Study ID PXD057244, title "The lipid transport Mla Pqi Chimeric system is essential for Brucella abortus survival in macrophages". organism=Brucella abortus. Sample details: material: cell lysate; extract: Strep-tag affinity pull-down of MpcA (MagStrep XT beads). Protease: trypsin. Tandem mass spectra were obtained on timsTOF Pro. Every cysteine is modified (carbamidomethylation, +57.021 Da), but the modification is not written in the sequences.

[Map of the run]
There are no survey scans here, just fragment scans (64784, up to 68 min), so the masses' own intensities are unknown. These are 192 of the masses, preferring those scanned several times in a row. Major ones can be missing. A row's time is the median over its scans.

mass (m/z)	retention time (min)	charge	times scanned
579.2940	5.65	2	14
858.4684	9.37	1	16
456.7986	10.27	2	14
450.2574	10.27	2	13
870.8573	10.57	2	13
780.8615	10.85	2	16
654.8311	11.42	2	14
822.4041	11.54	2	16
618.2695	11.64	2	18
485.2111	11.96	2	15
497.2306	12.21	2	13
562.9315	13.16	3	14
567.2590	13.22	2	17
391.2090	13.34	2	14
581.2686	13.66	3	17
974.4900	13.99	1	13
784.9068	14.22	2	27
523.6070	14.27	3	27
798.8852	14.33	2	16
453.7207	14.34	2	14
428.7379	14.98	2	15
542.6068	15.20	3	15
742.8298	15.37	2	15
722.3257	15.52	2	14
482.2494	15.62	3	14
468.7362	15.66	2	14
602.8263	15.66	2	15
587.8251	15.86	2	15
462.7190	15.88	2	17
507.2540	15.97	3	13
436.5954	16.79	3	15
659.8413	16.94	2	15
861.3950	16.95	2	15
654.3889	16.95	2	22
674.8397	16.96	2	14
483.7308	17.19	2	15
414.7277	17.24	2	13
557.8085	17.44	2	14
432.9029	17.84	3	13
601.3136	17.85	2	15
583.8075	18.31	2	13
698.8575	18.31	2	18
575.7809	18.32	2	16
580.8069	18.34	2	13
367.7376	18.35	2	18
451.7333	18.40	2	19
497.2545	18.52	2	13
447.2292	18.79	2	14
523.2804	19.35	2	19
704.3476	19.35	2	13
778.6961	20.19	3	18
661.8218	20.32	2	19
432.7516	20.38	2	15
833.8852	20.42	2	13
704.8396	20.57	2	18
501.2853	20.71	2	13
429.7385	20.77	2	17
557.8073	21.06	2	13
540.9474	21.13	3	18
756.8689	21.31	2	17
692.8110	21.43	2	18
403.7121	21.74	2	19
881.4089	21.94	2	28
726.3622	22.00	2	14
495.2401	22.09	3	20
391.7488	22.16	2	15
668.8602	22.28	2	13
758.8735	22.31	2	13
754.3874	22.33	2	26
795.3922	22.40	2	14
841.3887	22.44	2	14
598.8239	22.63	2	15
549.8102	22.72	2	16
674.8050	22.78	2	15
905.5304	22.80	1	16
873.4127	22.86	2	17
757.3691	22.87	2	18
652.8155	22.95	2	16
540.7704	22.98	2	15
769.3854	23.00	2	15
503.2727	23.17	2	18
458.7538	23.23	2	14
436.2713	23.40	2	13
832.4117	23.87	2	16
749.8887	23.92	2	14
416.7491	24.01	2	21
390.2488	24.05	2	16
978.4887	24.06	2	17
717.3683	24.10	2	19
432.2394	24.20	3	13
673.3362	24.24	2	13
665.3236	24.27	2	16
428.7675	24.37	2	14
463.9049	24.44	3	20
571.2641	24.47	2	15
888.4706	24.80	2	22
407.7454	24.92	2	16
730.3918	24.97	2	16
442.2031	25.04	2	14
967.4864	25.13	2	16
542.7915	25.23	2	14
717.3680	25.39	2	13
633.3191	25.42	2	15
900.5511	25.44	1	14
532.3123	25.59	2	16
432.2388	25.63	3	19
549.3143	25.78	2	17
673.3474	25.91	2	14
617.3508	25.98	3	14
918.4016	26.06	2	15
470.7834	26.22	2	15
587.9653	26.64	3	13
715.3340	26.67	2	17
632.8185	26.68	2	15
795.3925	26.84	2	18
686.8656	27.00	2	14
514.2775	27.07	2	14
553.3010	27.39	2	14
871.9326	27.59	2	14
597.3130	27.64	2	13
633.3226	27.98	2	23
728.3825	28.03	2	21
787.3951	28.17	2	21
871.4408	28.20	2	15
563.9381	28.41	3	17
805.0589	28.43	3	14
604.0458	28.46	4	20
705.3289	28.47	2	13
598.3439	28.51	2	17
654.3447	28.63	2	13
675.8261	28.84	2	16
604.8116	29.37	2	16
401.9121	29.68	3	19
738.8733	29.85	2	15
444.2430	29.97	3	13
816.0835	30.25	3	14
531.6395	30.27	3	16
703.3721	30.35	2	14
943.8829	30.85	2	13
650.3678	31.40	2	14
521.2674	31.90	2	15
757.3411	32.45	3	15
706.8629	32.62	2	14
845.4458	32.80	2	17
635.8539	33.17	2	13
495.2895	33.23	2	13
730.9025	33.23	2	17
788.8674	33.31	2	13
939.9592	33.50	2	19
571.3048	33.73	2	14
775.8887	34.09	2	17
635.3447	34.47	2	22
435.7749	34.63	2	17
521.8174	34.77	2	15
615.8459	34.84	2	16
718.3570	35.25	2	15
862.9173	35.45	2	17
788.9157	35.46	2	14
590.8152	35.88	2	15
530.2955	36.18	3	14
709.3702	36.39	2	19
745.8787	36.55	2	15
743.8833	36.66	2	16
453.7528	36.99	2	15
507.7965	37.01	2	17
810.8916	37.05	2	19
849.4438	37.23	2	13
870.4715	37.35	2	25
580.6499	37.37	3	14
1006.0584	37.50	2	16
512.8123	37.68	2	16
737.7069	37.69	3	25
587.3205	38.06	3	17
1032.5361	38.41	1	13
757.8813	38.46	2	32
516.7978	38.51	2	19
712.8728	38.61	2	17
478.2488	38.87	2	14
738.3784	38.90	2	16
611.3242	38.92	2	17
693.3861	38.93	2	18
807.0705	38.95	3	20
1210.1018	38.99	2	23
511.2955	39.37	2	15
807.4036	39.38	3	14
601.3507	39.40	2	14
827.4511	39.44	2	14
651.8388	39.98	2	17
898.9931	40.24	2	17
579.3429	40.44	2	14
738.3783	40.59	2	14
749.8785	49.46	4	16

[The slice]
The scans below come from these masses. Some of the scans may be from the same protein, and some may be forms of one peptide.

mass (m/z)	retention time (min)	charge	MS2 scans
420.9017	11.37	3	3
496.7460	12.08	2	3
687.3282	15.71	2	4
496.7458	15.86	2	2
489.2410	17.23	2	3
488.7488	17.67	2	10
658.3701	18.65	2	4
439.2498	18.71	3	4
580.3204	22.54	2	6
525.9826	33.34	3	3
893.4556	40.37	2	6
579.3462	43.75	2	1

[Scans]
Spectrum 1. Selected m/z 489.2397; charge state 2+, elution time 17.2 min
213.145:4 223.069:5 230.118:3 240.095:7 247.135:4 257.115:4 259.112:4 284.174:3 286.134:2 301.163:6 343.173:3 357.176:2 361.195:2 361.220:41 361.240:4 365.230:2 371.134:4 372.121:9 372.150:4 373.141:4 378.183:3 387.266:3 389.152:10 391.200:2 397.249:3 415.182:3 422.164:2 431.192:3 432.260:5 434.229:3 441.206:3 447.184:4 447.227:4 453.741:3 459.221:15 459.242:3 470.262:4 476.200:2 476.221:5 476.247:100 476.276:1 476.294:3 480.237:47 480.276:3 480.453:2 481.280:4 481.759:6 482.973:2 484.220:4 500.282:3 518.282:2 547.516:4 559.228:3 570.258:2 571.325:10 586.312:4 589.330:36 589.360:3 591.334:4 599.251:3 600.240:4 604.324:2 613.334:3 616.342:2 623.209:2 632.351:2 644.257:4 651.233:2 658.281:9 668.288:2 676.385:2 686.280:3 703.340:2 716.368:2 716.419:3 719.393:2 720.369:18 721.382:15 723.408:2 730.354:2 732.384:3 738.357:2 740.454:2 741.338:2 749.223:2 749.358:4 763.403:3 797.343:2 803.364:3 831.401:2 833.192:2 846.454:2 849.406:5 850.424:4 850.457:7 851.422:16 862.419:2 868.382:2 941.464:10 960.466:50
Fragment assignments: [(230.12, "a(2)"), (240.10, "b(2)-H2O"), (361.22, "y(3)"), (371.13, "b(3)-H2O"), (372.12, "b(3)-NH3"), (389.15, "b(3)"), (459.22, "y(4)-NH3"), (476.25, "y(4)"), (480.24, "parent-H2O²⁺"), (484.22, "b(4)-H2O"), (571.33, "y(5)-H2O"), (589.33, "y(5)"), (599.25, "b(5)-H2O"), (600.24, "b(5)-NH3"), (686.28, "b(6)-H2O"), (703.34, "y(6)-NH3"), (720.37, "y(6)"), (803.36, "b(7)"), (831.40, "y(7)-H2O"), (849.41, "y(7)")]
Putative peptide: QEMLN(+0.98)SVR 99%
Source protein: Sec translocon accessory complex subunit YajC (yajC, P0C120)

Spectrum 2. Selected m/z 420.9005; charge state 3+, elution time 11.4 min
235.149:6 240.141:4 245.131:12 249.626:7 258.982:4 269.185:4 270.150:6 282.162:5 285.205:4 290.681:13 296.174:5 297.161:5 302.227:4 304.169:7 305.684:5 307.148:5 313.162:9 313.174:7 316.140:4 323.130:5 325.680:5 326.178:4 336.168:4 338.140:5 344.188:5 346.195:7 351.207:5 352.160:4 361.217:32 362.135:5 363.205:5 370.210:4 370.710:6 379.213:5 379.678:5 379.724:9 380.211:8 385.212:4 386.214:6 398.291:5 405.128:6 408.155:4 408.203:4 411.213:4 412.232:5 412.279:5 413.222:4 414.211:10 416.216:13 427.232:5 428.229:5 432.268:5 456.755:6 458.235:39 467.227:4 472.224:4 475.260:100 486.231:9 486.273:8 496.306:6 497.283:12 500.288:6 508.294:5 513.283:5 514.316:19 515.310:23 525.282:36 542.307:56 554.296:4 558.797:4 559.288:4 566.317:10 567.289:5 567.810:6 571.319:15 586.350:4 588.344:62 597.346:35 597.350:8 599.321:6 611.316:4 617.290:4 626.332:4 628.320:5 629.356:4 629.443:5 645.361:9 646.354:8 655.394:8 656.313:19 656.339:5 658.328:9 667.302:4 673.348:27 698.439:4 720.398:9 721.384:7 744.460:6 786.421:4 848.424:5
Fragment assignments: [(245.13, "ML internal"), (285.21, "b(2)"), (344.19, "y(3)-NH3"), (361.22, "y(3)"), (385.21, "b(6)-NH3²⁺"), (458.24, "y(4)-NH3"), (475.26, "y(4)"), (525.28, "b(4)-NH3"), (542.31, "b(4)"), (571.32, "y(5)-NH3"), (588.34, "y(5)"), (656.31, "b(5)-NH3"), (673.35, "b(5)"), (786.42, "b(6)"), (848.42, "y(7)")]
Putative peptide: KRQEMLNSVR 99%
Source protein: Sec translocon accessory complex subunit YajC (yajC, P0C120)

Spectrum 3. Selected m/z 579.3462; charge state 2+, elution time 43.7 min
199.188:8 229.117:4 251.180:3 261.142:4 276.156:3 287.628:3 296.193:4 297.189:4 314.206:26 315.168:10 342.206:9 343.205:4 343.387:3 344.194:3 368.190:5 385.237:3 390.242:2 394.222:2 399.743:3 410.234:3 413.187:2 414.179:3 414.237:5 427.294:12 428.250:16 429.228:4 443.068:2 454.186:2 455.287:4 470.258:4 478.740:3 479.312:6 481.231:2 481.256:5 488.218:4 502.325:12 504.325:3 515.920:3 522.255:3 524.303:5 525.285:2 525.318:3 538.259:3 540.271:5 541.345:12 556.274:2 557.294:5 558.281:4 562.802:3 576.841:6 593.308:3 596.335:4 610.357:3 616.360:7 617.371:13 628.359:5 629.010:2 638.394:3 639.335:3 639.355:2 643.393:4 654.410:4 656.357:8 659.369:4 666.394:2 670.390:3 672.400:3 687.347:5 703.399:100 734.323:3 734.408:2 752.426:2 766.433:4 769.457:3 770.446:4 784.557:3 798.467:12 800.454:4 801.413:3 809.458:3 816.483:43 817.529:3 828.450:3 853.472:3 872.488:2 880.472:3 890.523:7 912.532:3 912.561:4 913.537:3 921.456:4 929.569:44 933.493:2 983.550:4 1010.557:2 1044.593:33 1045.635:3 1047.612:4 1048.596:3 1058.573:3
Fragment assignments: [(229.12, "b(2)"), (276.16, "y(2)"), (314.21, "a(3)"), (315.17, "LSN internal"), (342.21, "b(3)"), (399.74, "y(7)-H2O²⁺"), (427.29, "a(4)"), (428.25, "LLSN internal"), (455.29, "b(4)"), (470.26, "NLIE internal"), (502.33, "y(4)"), (524.30, "b(5)-H2O"), (639.34, "b(6)-NH3"), (656.36, "b(6)"), (703.40, "y(6)"), (752.43, "b(7)-NH3"), (798.47, "y(7)-H2O"), (816.48, "y(7)"), (912.53, "y(8)-NH3"), (913.54, "y(8)-NH3 isotope"), (929.57, "y(8)"), (1044.59, "y(9)")]
Putative peptide: LDLLSNLIEK 99%
Source protein: Phosphoglycerate kinase (pgk, Q9L560)

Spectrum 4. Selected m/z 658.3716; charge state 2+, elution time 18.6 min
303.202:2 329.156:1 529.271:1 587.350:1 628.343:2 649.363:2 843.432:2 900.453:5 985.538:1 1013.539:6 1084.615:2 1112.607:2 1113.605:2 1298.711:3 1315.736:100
Fragment assignments: [(303.20, "y(3)"), (329.16, "b(3)"), (529.27, "b(5)"), (587.35, "y(7)"), (628.34, "b(6)"), (649.36, "parent-H2O²⁺"), (843.43, "b(9)"), (900.45, "b(10)"), (985.54, "a(11)"), (1013.54, "b(11)"), (1084.62, "a(12)"), (1112.61, "b(12)"), (1113.61, "b(12) isotope"), (1315.74, "parent")]
Putative peptide: RGDTVVTGGGIVGK 99%
Source protein: Sec translocon accessory complex subunit YajC (yajC, P0C120)

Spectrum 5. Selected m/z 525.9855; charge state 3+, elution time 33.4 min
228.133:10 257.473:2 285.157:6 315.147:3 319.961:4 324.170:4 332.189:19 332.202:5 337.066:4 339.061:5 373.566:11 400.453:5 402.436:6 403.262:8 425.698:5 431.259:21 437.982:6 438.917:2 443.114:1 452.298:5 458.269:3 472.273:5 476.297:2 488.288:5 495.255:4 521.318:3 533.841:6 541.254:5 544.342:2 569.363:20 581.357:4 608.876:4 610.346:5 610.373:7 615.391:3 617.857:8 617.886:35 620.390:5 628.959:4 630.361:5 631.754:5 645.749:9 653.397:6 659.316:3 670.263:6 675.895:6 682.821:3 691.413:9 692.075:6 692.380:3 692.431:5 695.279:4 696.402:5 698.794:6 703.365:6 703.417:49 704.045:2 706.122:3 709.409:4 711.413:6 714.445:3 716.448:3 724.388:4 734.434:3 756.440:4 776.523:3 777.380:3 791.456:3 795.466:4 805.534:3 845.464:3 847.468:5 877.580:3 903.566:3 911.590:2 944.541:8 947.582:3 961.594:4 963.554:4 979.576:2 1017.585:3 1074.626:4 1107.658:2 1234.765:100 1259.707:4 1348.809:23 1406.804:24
Fragment assignments: [(228.13, "b(3)"), (285.16, "LGN internal"), (324.17, "b(4)-H2O"), (332.19, "y(4)"), (431.26, "y(5)"), (452.30, "RPVV internal"), (472.27, "b(10)-H2O²⁺"), (521.32, "PARPV internal"), (533.84, "y(11)²⁺"), (544.34, "y(6)"), (569.36, "y(12)²⁺"), (615.39, "y(7)"), (617.89, "y(13)²⁺"), (620.39, "PARPVV internal"), (703.42, "y(15)²⁺"), (714.45, "y(8)"), (845.46, "b(9)-NH3"), (944.54, "b(10)-NH3"), (1234.77, "y(13)"), (1348.81, "y(14)")]
Putative peptide: GLGNPARPVVAIVGGAK 99%
Source protein: Phosphoglycerate kinase (pgk, Q9L560)

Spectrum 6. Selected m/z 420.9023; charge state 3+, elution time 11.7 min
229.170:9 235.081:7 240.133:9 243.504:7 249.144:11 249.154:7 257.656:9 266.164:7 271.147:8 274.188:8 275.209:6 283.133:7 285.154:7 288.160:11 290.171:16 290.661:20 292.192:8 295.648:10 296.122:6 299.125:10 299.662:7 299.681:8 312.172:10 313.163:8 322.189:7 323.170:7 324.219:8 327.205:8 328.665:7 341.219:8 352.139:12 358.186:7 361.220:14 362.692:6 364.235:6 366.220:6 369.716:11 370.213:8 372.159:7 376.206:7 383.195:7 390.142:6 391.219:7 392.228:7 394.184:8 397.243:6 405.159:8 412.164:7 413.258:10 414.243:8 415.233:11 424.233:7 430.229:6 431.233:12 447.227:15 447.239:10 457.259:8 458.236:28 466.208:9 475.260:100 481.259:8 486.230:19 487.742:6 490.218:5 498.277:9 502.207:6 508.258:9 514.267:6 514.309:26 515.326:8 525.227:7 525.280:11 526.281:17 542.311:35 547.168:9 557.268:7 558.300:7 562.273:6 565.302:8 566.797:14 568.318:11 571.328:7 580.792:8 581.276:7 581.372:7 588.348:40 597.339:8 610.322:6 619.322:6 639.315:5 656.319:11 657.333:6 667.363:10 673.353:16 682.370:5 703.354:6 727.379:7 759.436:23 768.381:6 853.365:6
The same precursor as scan 2 and at about the same time. The peaks in common include that scan's b(4), b(5), y(3), y(4) and y(5).
Fragment assignments: [(274.19, "y(2)"), (328.67, "b(5)-NH3²⁺"), (361.22, "y(3)"), (413.26, "b(3)"), (457.26, "y(4)-H2O"), (458.24, "y(4)-NH3"), (475.26, "y(4)"), (514.31, "a(4)"), (525.28, "b(4)-NH3"), (542.31, "b(4)"), (566.80, "y(9)²⁺"), (571.33, "y(5)-NH3"), (588.35, "y(5)"), (656.32, "b(5)-NH3"), (673.35, "b(5)")]
Putative peptide: KRQEMLNSVR 99%
Source protein: Sec translocon accessory complex subunit YajC (yajC, P0C120)

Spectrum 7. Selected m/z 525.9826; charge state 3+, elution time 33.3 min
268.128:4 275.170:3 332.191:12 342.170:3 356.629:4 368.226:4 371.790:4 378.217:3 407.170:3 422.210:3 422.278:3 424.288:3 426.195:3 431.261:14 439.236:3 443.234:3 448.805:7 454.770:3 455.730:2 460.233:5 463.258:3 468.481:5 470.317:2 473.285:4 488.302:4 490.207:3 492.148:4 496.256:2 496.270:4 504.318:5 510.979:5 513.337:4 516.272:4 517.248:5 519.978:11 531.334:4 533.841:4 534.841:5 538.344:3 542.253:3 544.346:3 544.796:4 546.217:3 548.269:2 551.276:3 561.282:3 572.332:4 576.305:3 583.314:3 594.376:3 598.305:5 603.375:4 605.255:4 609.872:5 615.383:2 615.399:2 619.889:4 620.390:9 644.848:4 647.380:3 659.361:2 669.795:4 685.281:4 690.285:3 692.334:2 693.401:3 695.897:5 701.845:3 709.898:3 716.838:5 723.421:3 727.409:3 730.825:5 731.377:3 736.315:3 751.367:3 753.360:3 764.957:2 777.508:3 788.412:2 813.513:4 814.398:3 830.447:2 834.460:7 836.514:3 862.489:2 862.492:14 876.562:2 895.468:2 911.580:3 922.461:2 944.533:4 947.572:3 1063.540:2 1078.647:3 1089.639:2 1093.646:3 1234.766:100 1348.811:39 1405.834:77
The same precursor as scan 5 and at about the same time. The peaks in common include scan 5's y(4), y(5), y(6), y(7), y(11)²⁺, y(13) and y(14).
Fragment assignments: [(275.17, "y(3)"), (332.19, "y(4)"), (422.21, "b(5)-NH3"), (431.26, "y(5)"), (439.24, "b(5)"), (519.98, "parent-H2O³⁺"), (533.84, "y(11)²⁺"), (544.35, "y(6)"), (615.38, "y(7)"), (620.39, "PARPVV internal"), (813.51, "y(9)"), (862.49, "b(9)"), (944.53, "b(10)-NH3"), (1234.77, "y(13)"), (1348.81, "y(14)"), (1405.83, "y(15)")]
Putative peptide: GLGNPARPVVAIVGGAK 99%
Source protein: Phosphoglycerate kinase (pgk, Q9L560)

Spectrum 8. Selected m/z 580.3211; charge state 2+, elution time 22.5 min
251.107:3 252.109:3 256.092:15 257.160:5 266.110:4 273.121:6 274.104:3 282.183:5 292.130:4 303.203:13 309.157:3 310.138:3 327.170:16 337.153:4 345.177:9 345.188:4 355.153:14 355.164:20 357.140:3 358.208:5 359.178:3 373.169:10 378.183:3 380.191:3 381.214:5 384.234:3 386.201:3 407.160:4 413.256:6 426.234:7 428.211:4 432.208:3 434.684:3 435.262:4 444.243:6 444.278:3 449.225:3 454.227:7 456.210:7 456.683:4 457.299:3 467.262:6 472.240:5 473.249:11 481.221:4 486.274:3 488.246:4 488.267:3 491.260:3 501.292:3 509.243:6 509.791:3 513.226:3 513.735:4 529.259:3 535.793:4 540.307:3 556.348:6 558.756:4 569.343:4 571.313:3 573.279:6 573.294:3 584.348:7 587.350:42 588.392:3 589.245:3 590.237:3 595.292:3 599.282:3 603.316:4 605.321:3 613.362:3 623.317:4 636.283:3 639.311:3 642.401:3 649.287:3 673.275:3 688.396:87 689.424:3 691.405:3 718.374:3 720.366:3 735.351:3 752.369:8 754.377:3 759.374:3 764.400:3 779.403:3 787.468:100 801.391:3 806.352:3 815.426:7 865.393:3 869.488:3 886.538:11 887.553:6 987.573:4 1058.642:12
Relative to scan 4, this peptide measures about 156.10 Da lighter. Recurring here: scan 4's y(3) and y(7). Moved by the same mass: that scan's b(5) to 373.17 (b(4) here), b(6) to 472.24 (b(5) here).
Fragment assignments: [(256.09, "b(3)-H2O"), (273.12, "TGGG internal"), (274.10, "b(3)"), (303.20, "y(3)"), (345.18, "a(4)"), (355.16, "b(4)-H2O"), (373.17, "b(4)"), (435.26, "y(10)-NH3²⁺"), (444.24, "a(5)"), (454.23, "b(5)-H2O"), (472.24, "b(5)"), (571.31, "parent-H2O²⁺"), (573.29, "b(6)"), (587.35, "y(7)"), (688.40, "y(8)"), (787.47, "y(9)"), (886.54, "y(10)"), (987.57, "y(11)")]
Putative peptide: GDTVVTGGGIVGK 99%
Source protein: Sec translocon accessory complex subunit YajC (yajC, P0C120)

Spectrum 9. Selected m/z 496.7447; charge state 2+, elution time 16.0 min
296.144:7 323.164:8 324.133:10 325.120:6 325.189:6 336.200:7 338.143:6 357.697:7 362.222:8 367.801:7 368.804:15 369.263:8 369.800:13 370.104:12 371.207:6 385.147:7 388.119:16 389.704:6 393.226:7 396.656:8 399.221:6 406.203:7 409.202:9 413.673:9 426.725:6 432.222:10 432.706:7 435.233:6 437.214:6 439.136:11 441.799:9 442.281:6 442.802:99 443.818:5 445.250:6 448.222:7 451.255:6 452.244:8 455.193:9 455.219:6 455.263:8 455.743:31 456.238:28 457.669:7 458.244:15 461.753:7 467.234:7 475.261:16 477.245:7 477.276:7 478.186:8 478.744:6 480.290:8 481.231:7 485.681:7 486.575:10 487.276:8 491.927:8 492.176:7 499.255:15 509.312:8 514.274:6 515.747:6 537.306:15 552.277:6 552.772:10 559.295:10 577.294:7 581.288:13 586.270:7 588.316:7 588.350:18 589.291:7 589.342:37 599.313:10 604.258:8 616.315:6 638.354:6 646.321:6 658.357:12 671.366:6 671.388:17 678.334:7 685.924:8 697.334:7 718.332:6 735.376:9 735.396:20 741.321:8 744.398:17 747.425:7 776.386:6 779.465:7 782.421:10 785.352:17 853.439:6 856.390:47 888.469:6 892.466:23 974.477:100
Fragment assignments: [(388.12, "b(3)-NH3"), (458.24, "y(4)-NH3"), (475.26, "y(4)"), (588.35, "y(5)"), (671.39, "y(6)-CH4SO"), (735.38, "y(6)")]
Putative peptide: QEM(+15.99)LNSVR 90%
Source protein: Sec translocon accessory complex subunit YajC (yajC, P0C120)

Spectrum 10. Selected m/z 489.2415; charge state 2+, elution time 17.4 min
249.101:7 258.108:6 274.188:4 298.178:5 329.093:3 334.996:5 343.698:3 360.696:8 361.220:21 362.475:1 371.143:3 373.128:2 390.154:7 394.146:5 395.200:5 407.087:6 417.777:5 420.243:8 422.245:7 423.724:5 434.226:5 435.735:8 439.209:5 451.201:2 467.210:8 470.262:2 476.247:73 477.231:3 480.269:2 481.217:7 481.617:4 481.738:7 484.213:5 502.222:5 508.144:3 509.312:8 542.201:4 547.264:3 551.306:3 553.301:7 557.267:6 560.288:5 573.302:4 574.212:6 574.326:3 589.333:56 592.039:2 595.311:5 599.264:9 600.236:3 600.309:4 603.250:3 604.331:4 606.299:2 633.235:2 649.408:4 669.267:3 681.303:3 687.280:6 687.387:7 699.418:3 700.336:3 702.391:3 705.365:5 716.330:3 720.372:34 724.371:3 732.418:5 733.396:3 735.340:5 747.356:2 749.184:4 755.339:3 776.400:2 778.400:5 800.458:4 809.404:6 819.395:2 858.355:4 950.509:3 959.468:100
Same precursor as scan 1 and at about the same time. The peaks in common include that scan's y(3), y(4), y(5) and y(6).
Fragment assignments: [(258.11, "b(2)"), (274.19, "y(2)"), (361.22, "y(3)"), (371.14, "b(3)-H2O"), (476.25, "y(4)"), (589.33, "y(5)"), (600.24, "b(5)-NH3"), (720.37, "y(6)")]
Putative peptide: QEMLN(+0.98)SVR 99%
Source protein: Sec translocon accessory complex subunit YajC (yajC, P0C120)

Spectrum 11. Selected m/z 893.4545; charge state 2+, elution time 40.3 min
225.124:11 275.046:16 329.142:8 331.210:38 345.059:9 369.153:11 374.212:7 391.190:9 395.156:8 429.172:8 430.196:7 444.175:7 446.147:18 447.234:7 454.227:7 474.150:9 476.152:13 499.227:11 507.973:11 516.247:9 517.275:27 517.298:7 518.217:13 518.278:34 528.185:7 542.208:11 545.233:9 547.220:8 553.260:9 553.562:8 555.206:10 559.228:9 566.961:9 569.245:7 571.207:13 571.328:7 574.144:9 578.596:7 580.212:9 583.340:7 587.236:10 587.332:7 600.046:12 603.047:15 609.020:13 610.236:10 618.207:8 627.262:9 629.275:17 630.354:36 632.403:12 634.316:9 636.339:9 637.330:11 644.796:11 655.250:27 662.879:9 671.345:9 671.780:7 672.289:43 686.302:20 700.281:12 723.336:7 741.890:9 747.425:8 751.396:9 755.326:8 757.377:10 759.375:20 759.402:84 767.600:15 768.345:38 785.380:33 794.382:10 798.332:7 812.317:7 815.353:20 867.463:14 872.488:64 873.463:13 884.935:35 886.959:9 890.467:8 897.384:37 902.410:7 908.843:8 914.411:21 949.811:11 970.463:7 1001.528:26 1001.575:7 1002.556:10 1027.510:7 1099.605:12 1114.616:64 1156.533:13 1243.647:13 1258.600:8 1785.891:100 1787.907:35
Fragment assignments: [(331.21, "y(3)"), (444.18, "VDDN internal"), (474.15, "DDNE internal"), (517.28, "y(5)"), (630.35, "y(6)"), (655.25, "b(6)-NH3"), (672.29, "b(6)"), (757.38, "a(7)"), (759.40, "y(7)"), (768.35, "b(7)-NH3"), (785.38, "b(7)"), (794.38, "y(14)²⁺"), (872.49, "y(8)"), (884.94, "parent-NH3²⁺"), (897.38, "b(8)-NH3"), (914.41, "b(8)"), (1001.53, "y(9)"), (1027.51, "b(9)"), (1114.62, "y(10)"), (1156.53, "b(10)"), (1243.65, "y(11)"), (1785.89, "parent")]
Putative peptide: VVDDNELELEIADGVR 90%
Source protein: Sec translocon accessory complex subunit YajC (yajC, P0C120)

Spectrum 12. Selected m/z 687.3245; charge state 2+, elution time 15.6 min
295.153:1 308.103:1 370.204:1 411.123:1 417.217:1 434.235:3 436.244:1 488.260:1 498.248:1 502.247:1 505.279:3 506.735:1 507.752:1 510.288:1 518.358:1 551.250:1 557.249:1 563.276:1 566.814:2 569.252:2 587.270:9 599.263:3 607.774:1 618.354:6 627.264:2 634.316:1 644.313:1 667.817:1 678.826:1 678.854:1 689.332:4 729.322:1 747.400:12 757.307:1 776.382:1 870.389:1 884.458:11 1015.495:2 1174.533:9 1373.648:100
Fragment assignments: [(434.24, "y(4)"), (498.25, "y(9)-H2O²⁺"), (505.28, "y(5)"), (587.27, "y(10)²⁺"), (618.35, "y(6)"), (747.40, "y(7)"), (884.46, "y(8)"), (1373.65, "parent")]
Putative peptide: SLCEHELASTAR 99%
Source protein: Phosphoglycerate kinase (pgk, Q9L560)

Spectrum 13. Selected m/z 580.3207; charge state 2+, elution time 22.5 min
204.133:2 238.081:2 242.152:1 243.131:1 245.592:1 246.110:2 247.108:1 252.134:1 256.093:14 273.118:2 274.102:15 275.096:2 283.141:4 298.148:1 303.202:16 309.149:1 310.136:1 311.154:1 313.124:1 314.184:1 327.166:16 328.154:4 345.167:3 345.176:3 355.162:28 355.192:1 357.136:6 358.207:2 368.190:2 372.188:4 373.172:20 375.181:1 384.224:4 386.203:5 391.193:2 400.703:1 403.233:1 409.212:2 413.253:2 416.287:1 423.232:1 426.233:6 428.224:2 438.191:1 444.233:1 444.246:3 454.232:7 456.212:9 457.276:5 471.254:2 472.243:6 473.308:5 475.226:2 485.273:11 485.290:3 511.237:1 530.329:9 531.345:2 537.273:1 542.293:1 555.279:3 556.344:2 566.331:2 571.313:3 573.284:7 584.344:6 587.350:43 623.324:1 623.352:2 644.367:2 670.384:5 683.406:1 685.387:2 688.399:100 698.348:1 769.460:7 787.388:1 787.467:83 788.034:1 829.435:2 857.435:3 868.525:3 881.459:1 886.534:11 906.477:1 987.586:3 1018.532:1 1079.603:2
The same precursor as scan 8 and at about the same time. Shared peaks include that scan's b(5), b(6), y(3), y(7), y(8), y(9), y(10) and y(11).
Fragment assignments: [(204.13, "y(2)"), (246.11, "a(3)"), (256.09, "b(3)-H2O"), (273.12, "TGGG internal"), (274.10, "b(3)"), (303.20, "y(3)"), (345.18, "a(4)"), (355.16, "b(4)-H2O"), (373.17, "b(4)"), (416.29, "y(4)"), (444.25, "a(5)"), (454.23, "b(5)-H2O"), (472.24, "b(5)"), (473.31, "y(5)"), (485.29, "y(11)-H2O²⁺"), (530.33, "y(6)"), (555.28, "b(6)-H2O"), (571.31, "parent-H2O²⁺"), (573.28, "b(6)"), (587.35, "y(7)"), (670.38, "y(8)-H2O"), (688.40, "y(8)"), (769.46, "y(9)-H2O"), (787.47, "y(9)"), (829.44, "a(10)"), (857.44, "b(10)"), (868.53, "y(10)-H2O"), (886.53, "y(10)"), (987.59, "y(11)")]
Putative peptide: GDTVVTGGGIVGK 99%
Source protein: Sec translocon accessory complex subunit YajC (yajC, P0C120)

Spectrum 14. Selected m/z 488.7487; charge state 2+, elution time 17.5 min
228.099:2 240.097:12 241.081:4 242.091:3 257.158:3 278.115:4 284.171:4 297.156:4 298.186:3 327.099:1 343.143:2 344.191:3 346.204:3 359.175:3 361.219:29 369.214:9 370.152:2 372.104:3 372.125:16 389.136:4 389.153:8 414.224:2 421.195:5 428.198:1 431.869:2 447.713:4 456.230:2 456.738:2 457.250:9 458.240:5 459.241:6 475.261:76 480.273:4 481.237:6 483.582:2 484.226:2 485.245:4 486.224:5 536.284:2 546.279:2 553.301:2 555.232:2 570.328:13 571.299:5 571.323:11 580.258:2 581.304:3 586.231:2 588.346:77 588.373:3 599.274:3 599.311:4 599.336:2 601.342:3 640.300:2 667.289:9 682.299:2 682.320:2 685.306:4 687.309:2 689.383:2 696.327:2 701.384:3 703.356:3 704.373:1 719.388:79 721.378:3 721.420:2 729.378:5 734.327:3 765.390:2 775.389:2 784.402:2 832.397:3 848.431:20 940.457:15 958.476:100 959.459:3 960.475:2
Against scan 1, the neutral mass is about 0.98 Da lighter. Shared peaks include scan 1's b(3) and y(3). Moved by the same mass: scan 1's y(4) to 475.26, y(5) to 588.35, y(6) to 719.39, y(7) to 848.43.
Fragment assignments: [(240.10, "b(2)-H2O"), (241.08, "b(2)-NH3"), (257.16, "y(2)-NH3"), (344.19, "y(3)-NH3"), (359.18, "MLN internal"), (361.22, "y(3)"), (372.13, "b(3)-NH3"), (389.15, "b(3)"), (457.25, "y(4)-H2O"), (458.24, "y(4)-NH3"), (475.26, "y(4)"), (484.23, "b(4)-H2O"), (571.32, "y(5)-NH3"), (588.35, "y(5)"), (719.39, "y(6)"), (848.43, "y(7)")]
Putative peptide: QEMLNSVR 99%
Source protein: Sec translocon accessory complex subunit YajC (yajC, P0C120)

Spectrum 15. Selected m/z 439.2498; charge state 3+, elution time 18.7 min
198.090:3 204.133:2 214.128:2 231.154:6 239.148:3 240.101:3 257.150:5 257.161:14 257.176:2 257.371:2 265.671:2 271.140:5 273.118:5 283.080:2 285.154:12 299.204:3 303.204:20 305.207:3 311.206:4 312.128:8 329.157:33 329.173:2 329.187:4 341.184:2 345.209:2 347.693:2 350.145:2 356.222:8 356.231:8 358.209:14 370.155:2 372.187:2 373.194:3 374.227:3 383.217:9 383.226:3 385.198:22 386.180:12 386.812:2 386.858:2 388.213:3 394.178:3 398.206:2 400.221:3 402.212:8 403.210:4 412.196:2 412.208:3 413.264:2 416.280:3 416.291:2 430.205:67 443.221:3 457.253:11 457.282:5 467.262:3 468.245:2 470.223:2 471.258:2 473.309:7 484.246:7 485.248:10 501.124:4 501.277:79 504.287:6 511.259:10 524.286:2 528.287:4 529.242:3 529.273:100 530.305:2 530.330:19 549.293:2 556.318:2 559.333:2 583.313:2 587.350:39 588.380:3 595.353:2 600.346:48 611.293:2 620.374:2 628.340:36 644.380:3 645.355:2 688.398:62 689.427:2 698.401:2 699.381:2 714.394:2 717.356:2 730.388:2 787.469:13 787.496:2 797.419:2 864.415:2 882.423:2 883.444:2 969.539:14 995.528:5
The same neutral mass as scan 4, in a different charge state and at about the same time. Recurring here: that scan's b(3), b(5), b(6), y(3) and y(7).
Fragment assignments: [(204.13, "y(2)"), (214.13, "b(2)"), (257.15, "y(6)-NH3²⁺"), (265.67, "y(6)²⁺"), (273.12, "TGGG internal"), (285.15, "GGGI internal"), (303.20, "y(3)"), (312.13, "b(3)-NH3"), (329.16, "b(3)"), (385.20, "b(8)-NH3²⁺"), (402.21, "a(4)"), (412.20, "b(4)-H2O"), (416.29, "y(4)"), (430.21, "b(4)"), (473.31, "y(5)"), (501.28, "a(5)"), (511.26, "b(5)-H2O"), (529.27, "b(5)"), (530.33, "y(6)"), (587.35, "y(7)"), (600.35, "a(6)"), (628.34, "b(6)"), (688.40, "y(8)"), (787.47, "y(9)"), (995.53, "b(11)-H2O")]
Putative peptide: RGDTVVTGGGIVGK 99%
Source protein: Sec translocon accessory complex subunit YajC (yajC, P0C120)

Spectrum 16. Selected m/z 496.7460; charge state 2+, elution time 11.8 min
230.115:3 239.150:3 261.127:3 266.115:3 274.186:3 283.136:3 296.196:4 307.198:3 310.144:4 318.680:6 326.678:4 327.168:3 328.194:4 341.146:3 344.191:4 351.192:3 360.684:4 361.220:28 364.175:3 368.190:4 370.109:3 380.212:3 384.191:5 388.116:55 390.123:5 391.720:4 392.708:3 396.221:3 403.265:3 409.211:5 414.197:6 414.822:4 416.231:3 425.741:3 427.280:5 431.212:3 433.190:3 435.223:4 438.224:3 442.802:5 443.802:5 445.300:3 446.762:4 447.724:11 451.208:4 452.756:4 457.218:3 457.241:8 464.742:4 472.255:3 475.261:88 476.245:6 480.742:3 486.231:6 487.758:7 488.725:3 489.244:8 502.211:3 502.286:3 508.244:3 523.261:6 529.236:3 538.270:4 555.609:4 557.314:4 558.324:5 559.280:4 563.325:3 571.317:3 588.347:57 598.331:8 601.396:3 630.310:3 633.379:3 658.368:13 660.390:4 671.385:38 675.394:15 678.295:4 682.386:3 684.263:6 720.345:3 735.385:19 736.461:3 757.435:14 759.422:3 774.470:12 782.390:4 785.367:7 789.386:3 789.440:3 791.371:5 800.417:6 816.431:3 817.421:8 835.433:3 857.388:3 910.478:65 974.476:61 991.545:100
Same precursor as scan 9, but 4 min earlier. Recurring here: scan 9's y(4), y(5) and y(6).
Fragment assignments: [(230.12, "a(2)"), (274.19, "y(2)"), (341.15, "b(3)-CH4SO"), (344.19, "y(3)-NH3"), (361.22, "y(3)"), (368.19, "y(6)²⁺"), (388.12, "b(3)-NH3"), (464.74, "parent-CH4SO²⁺"), (475.26, "y(4)"), (571.32, "y(5)-NH3"), (588.35, "y(5)"), (671.39, "y(6)-CH4SO"), (735.39, "y(6)")]
Putative peptide: QEM(+15.99)LNSVR 99%
Source protein: Sec translocon accessory complex subunit YajC (yajC, P0C120)

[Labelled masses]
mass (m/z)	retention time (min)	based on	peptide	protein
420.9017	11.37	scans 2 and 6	KRQEMLNSVR	yajC
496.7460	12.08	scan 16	QEM(+15.99)LNSVR	yajC
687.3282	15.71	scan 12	SLCEHELASTAR	pgk
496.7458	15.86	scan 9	QEM(+15.99)LNSVR	yajC
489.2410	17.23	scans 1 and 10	QEMLN(+0.98)SVR	yajC
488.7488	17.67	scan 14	QEMLNSVR	yajC
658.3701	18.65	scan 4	RGDTVVTGGGIVGK	yajC
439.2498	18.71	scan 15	RGDTVVTGGGIVGK	yajC
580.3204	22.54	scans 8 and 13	GDTVVTGGGIVGK	yajC
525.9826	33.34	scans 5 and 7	GLGNPARPVVAIVGGAK	pgk
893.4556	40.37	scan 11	VVDDNELELEIADGVR	yajC
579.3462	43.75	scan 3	LDLLSNLIEK	pgk

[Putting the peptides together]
- Scans 1, 2, 4, 6, 8, 9, 10, 11, 13, 14, 15 and 16: 5 peptides of Sec translocon accessory complex subunit YajC (yajC, P0C120). These scans cover residues 47-70 and 74-89 of its 113 residues.
- Scans 3, 5, 7 and 12: 3 peptides of Phosphoglycerate kinase (pgk, Q9L560). These scans cover residues 181-197, 202-211 and 236-247 of its 396 residues.